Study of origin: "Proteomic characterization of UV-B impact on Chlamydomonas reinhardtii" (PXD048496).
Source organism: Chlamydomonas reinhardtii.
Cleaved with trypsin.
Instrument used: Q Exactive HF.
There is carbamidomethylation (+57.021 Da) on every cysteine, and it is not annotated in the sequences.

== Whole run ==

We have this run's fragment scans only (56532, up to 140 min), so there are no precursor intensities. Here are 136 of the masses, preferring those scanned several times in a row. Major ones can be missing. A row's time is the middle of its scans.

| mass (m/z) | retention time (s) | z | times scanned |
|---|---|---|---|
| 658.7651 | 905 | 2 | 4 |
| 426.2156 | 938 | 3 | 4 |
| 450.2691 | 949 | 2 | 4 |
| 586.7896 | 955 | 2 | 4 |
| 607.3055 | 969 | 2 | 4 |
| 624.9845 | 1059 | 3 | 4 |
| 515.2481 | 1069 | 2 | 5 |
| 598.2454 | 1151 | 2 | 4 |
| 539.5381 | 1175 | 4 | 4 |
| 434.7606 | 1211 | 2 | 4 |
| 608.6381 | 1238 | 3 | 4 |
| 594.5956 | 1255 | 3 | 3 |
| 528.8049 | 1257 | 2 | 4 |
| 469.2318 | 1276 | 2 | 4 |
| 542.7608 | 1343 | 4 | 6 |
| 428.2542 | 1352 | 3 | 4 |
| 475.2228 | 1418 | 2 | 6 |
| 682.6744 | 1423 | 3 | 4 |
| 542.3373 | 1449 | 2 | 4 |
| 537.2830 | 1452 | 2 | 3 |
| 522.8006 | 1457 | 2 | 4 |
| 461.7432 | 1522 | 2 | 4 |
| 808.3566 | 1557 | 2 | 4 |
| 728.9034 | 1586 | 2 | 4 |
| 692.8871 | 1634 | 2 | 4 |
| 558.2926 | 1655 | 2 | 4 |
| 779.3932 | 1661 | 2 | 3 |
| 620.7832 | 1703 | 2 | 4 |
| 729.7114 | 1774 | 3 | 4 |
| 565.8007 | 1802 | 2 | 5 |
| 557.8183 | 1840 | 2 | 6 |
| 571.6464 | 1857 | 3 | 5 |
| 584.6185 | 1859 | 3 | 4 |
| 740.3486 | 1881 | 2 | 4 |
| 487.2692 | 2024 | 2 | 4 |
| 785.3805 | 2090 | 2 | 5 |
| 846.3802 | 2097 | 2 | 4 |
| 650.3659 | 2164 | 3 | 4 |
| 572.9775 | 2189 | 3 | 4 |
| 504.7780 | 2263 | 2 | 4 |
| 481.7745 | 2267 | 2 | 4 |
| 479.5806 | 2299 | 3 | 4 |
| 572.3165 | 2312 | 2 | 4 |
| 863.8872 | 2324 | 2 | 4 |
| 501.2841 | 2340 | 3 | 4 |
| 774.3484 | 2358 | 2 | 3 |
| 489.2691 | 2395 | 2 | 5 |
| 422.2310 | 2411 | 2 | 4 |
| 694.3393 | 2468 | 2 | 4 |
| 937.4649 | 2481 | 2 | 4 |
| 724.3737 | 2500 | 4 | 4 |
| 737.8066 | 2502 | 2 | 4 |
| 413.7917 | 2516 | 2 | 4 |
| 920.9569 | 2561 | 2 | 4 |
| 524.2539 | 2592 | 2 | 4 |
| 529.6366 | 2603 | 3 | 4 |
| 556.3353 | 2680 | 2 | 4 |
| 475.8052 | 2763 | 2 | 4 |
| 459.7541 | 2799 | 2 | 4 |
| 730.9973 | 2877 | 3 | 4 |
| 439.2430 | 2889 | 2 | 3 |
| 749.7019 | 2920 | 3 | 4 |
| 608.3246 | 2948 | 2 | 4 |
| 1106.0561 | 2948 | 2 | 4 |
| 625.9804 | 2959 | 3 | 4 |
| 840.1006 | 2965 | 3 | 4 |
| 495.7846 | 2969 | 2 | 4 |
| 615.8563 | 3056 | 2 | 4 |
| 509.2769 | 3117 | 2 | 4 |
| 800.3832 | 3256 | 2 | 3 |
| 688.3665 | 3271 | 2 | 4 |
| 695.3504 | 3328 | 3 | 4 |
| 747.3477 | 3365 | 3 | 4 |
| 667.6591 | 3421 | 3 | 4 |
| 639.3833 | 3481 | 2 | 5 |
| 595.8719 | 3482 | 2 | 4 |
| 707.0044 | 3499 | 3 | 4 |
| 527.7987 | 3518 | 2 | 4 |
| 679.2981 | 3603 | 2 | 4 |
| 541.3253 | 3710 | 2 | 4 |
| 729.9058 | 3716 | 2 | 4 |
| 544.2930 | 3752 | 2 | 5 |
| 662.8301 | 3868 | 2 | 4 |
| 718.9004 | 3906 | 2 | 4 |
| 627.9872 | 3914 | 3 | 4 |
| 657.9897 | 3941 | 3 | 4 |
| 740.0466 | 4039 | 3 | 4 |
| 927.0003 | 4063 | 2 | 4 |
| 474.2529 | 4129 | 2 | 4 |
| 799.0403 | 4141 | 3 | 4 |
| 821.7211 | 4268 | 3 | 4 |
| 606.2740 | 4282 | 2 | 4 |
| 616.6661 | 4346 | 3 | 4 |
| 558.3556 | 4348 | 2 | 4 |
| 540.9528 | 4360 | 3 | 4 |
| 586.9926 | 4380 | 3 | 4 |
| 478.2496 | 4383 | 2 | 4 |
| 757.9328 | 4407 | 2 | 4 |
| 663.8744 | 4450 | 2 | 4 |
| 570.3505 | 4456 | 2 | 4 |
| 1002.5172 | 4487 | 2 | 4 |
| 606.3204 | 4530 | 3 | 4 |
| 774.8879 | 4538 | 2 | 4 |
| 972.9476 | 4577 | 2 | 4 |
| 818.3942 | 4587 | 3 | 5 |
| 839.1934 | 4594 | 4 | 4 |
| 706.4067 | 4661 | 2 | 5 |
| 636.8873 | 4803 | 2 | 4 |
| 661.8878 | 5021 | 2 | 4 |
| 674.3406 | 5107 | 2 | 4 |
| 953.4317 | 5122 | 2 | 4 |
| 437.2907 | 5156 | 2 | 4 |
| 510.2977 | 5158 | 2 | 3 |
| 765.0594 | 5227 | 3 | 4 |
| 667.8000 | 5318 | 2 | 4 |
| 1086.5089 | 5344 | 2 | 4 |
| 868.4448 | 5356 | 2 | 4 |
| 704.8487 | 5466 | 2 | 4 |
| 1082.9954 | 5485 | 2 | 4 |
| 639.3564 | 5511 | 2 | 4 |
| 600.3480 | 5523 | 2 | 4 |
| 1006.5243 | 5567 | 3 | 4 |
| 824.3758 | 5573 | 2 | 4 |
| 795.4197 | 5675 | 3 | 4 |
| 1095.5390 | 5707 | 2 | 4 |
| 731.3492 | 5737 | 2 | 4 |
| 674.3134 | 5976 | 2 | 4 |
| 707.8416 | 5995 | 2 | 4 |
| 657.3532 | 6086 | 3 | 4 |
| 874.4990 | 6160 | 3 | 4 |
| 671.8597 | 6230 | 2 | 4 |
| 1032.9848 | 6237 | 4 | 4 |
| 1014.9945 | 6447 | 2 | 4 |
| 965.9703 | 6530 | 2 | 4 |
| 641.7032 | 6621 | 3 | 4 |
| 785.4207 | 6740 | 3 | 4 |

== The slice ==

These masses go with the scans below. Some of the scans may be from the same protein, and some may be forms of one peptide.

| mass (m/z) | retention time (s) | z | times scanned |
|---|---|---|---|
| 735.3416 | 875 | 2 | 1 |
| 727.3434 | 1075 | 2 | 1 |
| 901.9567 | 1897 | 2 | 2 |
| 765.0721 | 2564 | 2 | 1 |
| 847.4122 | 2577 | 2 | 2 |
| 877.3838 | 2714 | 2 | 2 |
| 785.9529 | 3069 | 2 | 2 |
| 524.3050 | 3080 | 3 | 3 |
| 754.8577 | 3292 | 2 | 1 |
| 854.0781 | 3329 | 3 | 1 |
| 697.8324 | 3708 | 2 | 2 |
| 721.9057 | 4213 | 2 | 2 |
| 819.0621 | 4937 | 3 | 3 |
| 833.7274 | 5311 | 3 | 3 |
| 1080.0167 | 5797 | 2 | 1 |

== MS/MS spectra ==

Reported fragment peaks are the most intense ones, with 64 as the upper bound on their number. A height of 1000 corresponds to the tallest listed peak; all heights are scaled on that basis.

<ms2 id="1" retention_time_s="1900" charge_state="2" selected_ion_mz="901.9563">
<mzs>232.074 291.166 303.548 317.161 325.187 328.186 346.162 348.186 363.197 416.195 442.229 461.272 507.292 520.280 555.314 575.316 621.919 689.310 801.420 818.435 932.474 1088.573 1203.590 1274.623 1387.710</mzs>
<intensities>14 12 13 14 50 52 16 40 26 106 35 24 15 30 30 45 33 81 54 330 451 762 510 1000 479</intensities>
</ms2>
Candidate peptides:
1. ALCAIADGVNPTTGVSTR (90%)
Fragment ions: y13 (1274.623); y11 (1088.573); y12 (1203.590); y14 (1387.710); y9 (932.474); y8 (818.435); b4 (416.195); y3 (363.197); a3 (317.161); int. CA (232.074)

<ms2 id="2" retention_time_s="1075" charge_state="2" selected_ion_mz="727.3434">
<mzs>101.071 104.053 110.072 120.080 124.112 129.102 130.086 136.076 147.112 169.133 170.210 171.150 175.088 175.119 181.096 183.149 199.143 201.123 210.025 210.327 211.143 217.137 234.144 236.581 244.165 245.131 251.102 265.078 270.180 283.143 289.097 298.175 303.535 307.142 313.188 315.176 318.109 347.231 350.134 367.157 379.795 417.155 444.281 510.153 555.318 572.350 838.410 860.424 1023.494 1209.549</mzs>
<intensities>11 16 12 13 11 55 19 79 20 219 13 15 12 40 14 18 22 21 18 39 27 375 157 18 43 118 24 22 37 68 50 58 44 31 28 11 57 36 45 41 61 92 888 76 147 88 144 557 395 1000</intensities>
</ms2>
Candidate peptides:
1. IMADYCQQPLSK (99%)
Fragment ions: y10 (1209.549); y4 (444.281); y7 (860.424); y8 (1023.494); a2 (217.137); y2 (234.144); y5-17 (555.318); b2 (245.131); int. CQQ (417.155); y5 (572.350); imm Y (136.076); int. PLS (298.175); int. MAD (318.109); y1-18 (129.102); int. CQ (289.097); int. ADY (350.134); y3 (347.231); int. PL (211.143); int. LS (201.123); y1 (147.112); y1-17 (130.086); int. PL-28 (183.149); imm M (104.053); imm Q (101.071)

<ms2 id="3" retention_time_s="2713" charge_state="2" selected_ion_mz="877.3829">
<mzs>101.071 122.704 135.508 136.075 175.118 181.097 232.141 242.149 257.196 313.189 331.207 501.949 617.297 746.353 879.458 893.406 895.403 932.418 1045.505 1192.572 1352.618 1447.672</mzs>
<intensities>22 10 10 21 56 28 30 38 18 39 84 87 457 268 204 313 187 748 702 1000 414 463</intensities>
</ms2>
Candidate peptides:
1. GDQTCFIWEGNDVGR (99%)
Fragment ions: y10 (1192.572); y8 (932.418); y9 (1045.505); y6 (617.297); y11 (1352.618); y7 (746.353); y3 (331.207); y1 (175.118); y2 (232.141); imm Q (101.071)

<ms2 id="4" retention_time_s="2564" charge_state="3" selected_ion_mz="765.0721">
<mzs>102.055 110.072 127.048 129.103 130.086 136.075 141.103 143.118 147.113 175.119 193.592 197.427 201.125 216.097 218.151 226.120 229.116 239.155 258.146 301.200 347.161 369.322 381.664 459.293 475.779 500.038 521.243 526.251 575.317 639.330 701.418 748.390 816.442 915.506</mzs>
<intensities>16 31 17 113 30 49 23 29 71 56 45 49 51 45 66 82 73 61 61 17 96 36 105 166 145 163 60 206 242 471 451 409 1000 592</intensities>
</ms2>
Candidate peptides:
1. IM(+15.99)IHQPLGGASGQAVDIEIQAK picked at isotope +1 (90%)
Fragment ions: y7 (816.442); y8 (915.506); b5 (639.330); y6 (701.418); y4 (459.293); y1-18 (129.103); int. QP (226.120); int. DI (229.116); y1 (147.113); y2 (218.151); y2-17 (201.125); int. GAS (216.097); imm H (110.072); y1-17 (130.086); imm E (102.055)

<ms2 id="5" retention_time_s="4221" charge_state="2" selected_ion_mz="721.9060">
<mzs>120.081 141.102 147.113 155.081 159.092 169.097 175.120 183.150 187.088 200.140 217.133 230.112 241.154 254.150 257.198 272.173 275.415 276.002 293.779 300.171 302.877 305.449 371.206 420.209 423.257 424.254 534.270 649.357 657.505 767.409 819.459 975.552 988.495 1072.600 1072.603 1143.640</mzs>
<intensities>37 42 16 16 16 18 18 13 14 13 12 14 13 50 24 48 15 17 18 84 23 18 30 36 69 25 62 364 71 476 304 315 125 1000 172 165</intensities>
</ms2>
Candidate peptides:
1. LWAPGVVAPEYLK (99%)
Fragment ions: y5 (649.357); y9 (975.552); y7 (819.459); y10 (1072.603); y11 (1143.640); b2 (300.171); y3 (423.257); int. PGV (254.150); a2 (272.173); int. AP-28 (141.102); b3 (371.206); int. PGVVA (424.254); int. AP (169.097); int. PG (155.081); imm W (159.092); y1 (147.113)

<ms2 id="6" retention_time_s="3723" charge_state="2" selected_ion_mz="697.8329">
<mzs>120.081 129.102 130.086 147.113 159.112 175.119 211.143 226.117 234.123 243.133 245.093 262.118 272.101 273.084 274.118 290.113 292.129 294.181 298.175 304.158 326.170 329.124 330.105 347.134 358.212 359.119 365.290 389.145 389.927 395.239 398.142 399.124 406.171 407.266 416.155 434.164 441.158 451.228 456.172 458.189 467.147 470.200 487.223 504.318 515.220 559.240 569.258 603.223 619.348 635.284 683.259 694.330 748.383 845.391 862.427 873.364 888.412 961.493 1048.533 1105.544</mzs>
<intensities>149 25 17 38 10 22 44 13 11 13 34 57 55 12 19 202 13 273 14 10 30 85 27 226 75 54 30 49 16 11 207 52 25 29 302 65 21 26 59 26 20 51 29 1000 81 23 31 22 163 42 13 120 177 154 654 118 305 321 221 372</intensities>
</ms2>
Candidate peptides:
1. (+27.99)-NFGSVNEDPIFK (75%)
Fragment ions: y4 (504.318); y7 (862.427); y10 (1105.544); y8 (961.493); b4-18 (416.155); y2 (294.181); b3 (347.134); y9 (1048.533); b2 (290.113); y6 (748.383); y5 (619.348); y7-17 (845.391); imm F (120.081); b3-18 (329.124); b5-18 (515.220); int. PIF (358.212); b4 (434.164); int. NEDP (456.172); a2 (262.118); b2-18 (272.101); int. NED (359.119); int. PI (211.143); y1 (147.113); int. DPI (326.170); y3 (407.266); b3-17 (330.105); int. VNED (458.189); y1-18 (129.102); a4 (406.171); int. FGS-18 (274.118); y1-17 (130.086); int. FGS (292.129); b2-17 (273.084)

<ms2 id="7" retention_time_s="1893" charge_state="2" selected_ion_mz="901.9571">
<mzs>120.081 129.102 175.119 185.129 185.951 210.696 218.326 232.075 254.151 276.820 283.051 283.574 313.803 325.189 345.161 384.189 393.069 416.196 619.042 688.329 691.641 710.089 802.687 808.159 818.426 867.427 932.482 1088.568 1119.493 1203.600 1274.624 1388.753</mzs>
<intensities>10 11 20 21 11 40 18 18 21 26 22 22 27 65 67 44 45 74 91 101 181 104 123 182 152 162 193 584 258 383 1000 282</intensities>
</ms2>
The same precursor as scan 1 and at about the same time. Recurring here: that scan's b4, y8, y9, y11, y12 and y13.
Candidate peptides:
1. ALCAIADGVNPTTGVSTR (99%)
Fragment ions: y13 (1274.624); y11 (1088.568); y12 (1203.600); y9 (932.482); y8 (818.426); b4 (416.196); b3 (345.161); b2 (185.129); y1 (175.119); int. CA (232.075)

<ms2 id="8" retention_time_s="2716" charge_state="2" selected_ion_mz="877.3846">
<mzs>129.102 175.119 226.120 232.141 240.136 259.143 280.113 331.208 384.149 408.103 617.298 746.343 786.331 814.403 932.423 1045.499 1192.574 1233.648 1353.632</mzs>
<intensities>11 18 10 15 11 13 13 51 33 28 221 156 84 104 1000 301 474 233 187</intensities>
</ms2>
The same precursor as scan 3 and at about the same time. Shared peaks include that scan's y1, y2, y3, y6, y7, y8, y9 and y10.
Candidate peptides:
1. GDQTCFIWEGNDVGR (99%)
Fragment ions: y8 (932.423); y10 (1192.574); y9 (1045.499); y6 (617.298); y7 (746.343); y3 (331.208); b4-18 (384.149); y1 (175.119); y2 (232.141)

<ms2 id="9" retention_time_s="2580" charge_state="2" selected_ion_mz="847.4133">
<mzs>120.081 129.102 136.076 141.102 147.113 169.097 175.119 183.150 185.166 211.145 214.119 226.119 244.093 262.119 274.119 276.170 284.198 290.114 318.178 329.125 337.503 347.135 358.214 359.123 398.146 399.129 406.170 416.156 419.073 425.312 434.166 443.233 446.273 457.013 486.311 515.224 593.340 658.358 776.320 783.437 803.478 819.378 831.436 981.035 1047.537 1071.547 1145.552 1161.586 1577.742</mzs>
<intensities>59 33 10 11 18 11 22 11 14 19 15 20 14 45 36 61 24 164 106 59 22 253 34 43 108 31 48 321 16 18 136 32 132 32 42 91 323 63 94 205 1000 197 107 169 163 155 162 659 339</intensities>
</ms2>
Candidate peptides:
1. (+27.99)-NFGSVNEDPIFKGNK (85%)
Fragment ions: y7 (803.478); y10 (1161.586); y5 (593.340); b4-18 (416.156); b3 (347.135); b2 (290.114); b4 (434.166); y4 (446.273); y3 (318.178); b7 (776.320); b5-18 (515.224); int. FK (276.170); imm F (120.081); b3-18 (329.125); a4 (406.170); a2 (262.119); int. NED (359.123); int. PIFK (486.311); int. PIF (358.214); y1-18 (129.102); int. PI (211.145); y1 (147.113); int. VN (214.119); int. NE (244.093); int. PI-28 (183.150)

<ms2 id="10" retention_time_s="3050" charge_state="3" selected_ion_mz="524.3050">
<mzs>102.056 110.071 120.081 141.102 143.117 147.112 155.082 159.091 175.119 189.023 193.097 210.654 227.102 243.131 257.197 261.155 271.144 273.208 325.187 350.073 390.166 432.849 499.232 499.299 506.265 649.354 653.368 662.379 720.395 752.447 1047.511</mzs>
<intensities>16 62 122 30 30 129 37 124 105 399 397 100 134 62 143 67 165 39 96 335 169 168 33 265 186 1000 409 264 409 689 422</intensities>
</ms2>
Relative to scan 5, this peptide measures about 128.10 Da heavier. Shared peaks include scan 5's y1 and y5. Shifted by that mass: scan 5's b3 to 499.299 (b4 here).
Candidate peptides:
1. KLWAPGVVAPEYLK (90%)
Fragment ions: y5 (649.354); b7 (752.447); b6 (653.368); y6 (720.395); b4 (499.299); int. PEY (390.166); int. PE (227.102); y1 (147.112); imm W (159.091); y5^2+ (325.187); int. PG (155.082); imm E (102.056)

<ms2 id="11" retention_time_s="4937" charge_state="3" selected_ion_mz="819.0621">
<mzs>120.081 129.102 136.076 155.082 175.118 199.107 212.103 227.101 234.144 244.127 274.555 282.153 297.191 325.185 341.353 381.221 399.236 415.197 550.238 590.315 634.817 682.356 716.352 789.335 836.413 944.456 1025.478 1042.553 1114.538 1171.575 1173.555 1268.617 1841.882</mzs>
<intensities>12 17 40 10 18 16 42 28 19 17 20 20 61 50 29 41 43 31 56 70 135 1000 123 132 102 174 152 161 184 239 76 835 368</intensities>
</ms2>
Candidate peptides:
1. GNKVPNPEMGYPGGIFDPFGFSK (90%)
Fragment ions: y6 (682.356); y12 (1268.617); y11 (1171.575); y10 (1114.538); y8 (944.456); y12^2+ (634.817); y13^2+ (716.352); b8 (836.413); int. PGGI (325.185); b4 (399.236); int. PN (212.103); y3 (381.221); imm Y (136.076); int. PE (227.101); b3-18 (282.153); y2 (234.144); y1-18 (129.102); int. PE-28 (199.107); imm F (120.081); int. PG (155.082)

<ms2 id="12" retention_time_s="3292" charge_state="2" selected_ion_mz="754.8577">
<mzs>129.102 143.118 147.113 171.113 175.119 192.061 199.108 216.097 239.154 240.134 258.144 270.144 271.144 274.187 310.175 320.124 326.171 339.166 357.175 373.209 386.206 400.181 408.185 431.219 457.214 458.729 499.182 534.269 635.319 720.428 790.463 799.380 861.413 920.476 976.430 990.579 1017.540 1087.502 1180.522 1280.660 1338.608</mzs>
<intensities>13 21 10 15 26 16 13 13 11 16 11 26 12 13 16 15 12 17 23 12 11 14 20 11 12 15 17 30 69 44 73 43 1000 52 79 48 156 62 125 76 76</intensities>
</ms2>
Candidate peptides:
1. AVSAGFDPETMLDR (99%)
Fragment ions: y7 (861.413); y10 (1180.522); y8 (976.430); y12 (1338.608); y5 (635.319); y4 (534.269); y1 (175.119); a2 (143.118); b3-18 (240.134); b2 (171.113); int. GFD (320.124); int. SAG (216.097); y7^2+ (431.219); b3 (258.144); b5 (386.206)

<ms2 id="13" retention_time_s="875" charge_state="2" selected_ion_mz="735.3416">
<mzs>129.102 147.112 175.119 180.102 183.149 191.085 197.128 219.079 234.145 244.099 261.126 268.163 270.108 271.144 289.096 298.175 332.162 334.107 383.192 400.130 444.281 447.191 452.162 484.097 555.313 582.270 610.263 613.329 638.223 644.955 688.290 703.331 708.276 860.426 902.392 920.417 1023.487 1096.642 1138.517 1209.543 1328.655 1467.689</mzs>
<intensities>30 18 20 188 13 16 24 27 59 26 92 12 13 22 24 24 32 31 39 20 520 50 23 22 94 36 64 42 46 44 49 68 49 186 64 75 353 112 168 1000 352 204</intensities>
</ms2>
Relative to scan 2, this peptide measures about 16.00 Da heavier. Shared peaks include that scan's y1, y2, y4, y7, y8 and y10. Moved by the same mass: that scan's b2 to 261.126.
Candidate peptides:
1. IM(+15.99)ADYCQQPLSK (99%)
Fragment ions: y10 (1209.543); y4 (444.281); y8 (1023.487); y7 (860.426); y9 (1138.517); y5-17 (555.313); b2 (261.126); y2 (234.145); b4 (447.191); b4-64 (383.192); b3 (332.162); int. M(+15.99)AD (334.107); y1-18 (129.102); int. M(+15.99)A (219.079); int. PLS (298.175); int. CQ (289.096); b2-64 (197.128); int. YCQ (452.162); y1 (147.112); int. M(+15.99)A-28 (191.085); b3-64 (268.163)

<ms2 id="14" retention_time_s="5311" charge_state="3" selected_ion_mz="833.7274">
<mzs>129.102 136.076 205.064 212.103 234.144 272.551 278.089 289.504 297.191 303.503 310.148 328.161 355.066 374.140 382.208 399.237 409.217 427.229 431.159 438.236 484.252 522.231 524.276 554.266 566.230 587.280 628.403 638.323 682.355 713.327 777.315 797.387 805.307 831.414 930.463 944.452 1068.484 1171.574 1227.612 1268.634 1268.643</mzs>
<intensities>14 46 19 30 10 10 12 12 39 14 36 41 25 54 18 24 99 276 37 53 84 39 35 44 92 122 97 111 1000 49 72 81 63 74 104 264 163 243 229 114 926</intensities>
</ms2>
Relative to scan 11, the neutral mass is about 44.00 Da heavier. Recurring here: that scan's y2, y6, y8, y11 and y12.
Candidate peptides:
1. (+27.99)-GNKVPNPEM(+15.99)GYPGGIFDPFGFSK (85%)
Fragment ions: y6 (682.355); b4 (427.229); y8 (944.452); y11 (1171.574); b10 (1068.484); int. PGGIFD (587.280); y12 (1268.634); b6 (638.323); b4-18 (409.217); y7 (797.387); int. PEM(+15.99) (374.140); y4 (438.236); imm Y (136.076); b3 (328.161); int. PEM(+15.99)G (431.159); b3-18 (310.148); b5 (524.276); int. PN (212.103); a4 (399.237); int. M(+15.99)G (205.064); y1-18 (129.102); y2 (234.144)

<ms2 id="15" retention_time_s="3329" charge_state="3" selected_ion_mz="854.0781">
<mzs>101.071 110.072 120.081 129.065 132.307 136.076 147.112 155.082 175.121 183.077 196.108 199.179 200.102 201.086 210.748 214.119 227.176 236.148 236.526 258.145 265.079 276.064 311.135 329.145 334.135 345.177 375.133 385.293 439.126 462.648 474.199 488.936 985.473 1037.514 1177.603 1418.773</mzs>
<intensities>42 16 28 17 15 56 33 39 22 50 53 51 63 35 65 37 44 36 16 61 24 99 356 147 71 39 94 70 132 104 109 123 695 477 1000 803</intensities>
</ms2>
Candidate peptides:
1. EAQYVCDYILQGGNREEFLQK (90%)
Fragment ions: y10 (1177.603); y16^2+ (985.473); b3-18 (311.135); b3 (329.145); int. CDY (439.126); b4-18 (474.199); int. CD (276.064); int. VCD (375.133); int. AQ (200.102); y2-17 (258.145); imm Y (136.076); int. IL-28 (199.179); b2-18 (183.077); int. IL (227.176); imm Q (101.071); b2 (201.086); y1 (147.112); imm F (120.081)

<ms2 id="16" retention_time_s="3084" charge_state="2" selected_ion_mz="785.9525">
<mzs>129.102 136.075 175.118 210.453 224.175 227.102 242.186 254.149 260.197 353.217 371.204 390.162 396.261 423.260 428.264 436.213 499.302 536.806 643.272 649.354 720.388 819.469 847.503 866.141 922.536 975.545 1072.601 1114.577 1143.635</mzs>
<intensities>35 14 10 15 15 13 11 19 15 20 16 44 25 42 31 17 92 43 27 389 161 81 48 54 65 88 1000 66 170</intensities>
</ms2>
The same neutral mass as scan 10, at another charge. Recurring here: scan 10's b4, y5 and y6.
Candidate peptides:
1. KLWAPGVVAPEYLK (99%)
Fragment ions: y10 (1072.601); y5 (649.354); y11 (1143.635); y6 (720.388); b4 (499.302); y9 (975.545); y7 (819.469); b9 (922.536); int. PEY (390.162); y10^2+ (536.806); y3 (423.260); y1-18 (129.102); b3 (428.264); int. PGVV (353.217); int. PGV (254.149); int. LWA (371.204); y2 (260.197); b2-18 (224.175); imm Y (136.075); int. PE (227.102); b2 (242.186)

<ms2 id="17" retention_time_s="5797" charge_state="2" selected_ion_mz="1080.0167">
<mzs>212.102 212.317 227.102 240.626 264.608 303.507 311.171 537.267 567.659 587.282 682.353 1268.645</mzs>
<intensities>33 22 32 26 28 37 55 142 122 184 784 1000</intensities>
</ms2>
Candidate peptides:
1. VPNPEMGYPGGIFDPFGFSK picked at isotope +3 (60%)
Fragment ions: y12 (1268.645); y6 (682.353); int. PGGIFD (587.282); b5 (537.267); b3 (311.171); int. PN (212.102); int. PE (227.102)

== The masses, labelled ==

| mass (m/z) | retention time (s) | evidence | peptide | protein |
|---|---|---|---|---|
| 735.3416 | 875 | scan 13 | IM(+15.99)ADYCQQPLSK | ATP-dependent Clp protease proteolytic subunit (A8IJ60) |
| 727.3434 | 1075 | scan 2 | IMADYCQQPLSK | ATP-dependent Clp protease proteolytic subunit (A8IJ60) |
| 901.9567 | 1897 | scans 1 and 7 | ALCAIADGVNPTTGVSTR | Uncharacterized protein (A0A2K3CUL8) |
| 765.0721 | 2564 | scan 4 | IM(+15.99)IHQPLGGASGQAVDIEIQAK picked at isotope +1 | ATP-dependent Clp protease proteolytic subunit (A8IJ60) |
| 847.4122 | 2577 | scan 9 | (+27.99)-NFGSVNEDPIFKGNK | LhcI-3 |
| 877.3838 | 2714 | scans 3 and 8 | GDQTCFIWEGNDVGR | acetate--CoA ligase (A8JCQ8) |
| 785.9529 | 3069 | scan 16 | KLWAPGVVAPEYLK | LhcI-3 |
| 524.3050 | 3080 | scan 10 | KLWAPGVVAPEYLK | LhcI-3 |
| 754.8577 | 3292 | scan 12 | AVSAGFDPETMLDR | 4-hydroxy-3-methylbut-2-enyl diphosphate reductase (A8JEV9) |
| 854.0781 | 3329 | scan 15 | EAQYVCDYILQGGNREEFLQK | 4-hydroxy-3-methylbut-2-enyl diphosphate reductase (A8JEV9) |
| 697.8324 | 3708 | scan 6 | (+27.99)-NFGSVNEDPIFK (uncertain) | LhcI-3, if the peptide is right |
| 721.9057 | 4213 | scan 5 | LWAPGVVAPEYLK | LhcI-3 |
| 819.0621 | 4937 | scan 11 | GNKVPNPEMGYPGGIFDPFGFSK | LhcI-3 |
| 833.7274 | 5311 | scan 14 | (+27.99)-GNKVPNPEM(+15.99)GYPGGIFDPFGFSK | LhcI-3 |
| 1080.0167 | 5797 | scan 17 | VPNPEMGYPGGIFDPFGFSK picked at isotope +3 (uncertain) | LhcI-3, if the peptide is right |

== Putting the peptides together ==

- Scans 2, 4 and 13: 2 peptides of ATP-dependent Clp protease proteolytic subunit (CHLRE_12g500950v5, A8IJ60). These scans cover residues 166-187 and 199-210 of its 345 residues.
- Scans 5, 9, 10, 11, 14 and 16: 4 peptides of Chlorophyll a-b binding protein, chloroplastic (LhcI-3, Q75VY8). These scans cover residues 33-46 and 142-176 of its 257 residues. Scans 6 and 17 may belong here too.
- Scans 12 and 15: 2 peptides of 4-hydroxy-3-methylbut-2-enyl diphosphate reductase (CHLRE_08g372950v5, A8JEV9). These scans cover residues 250-270 and 274-287 of its 465 residues.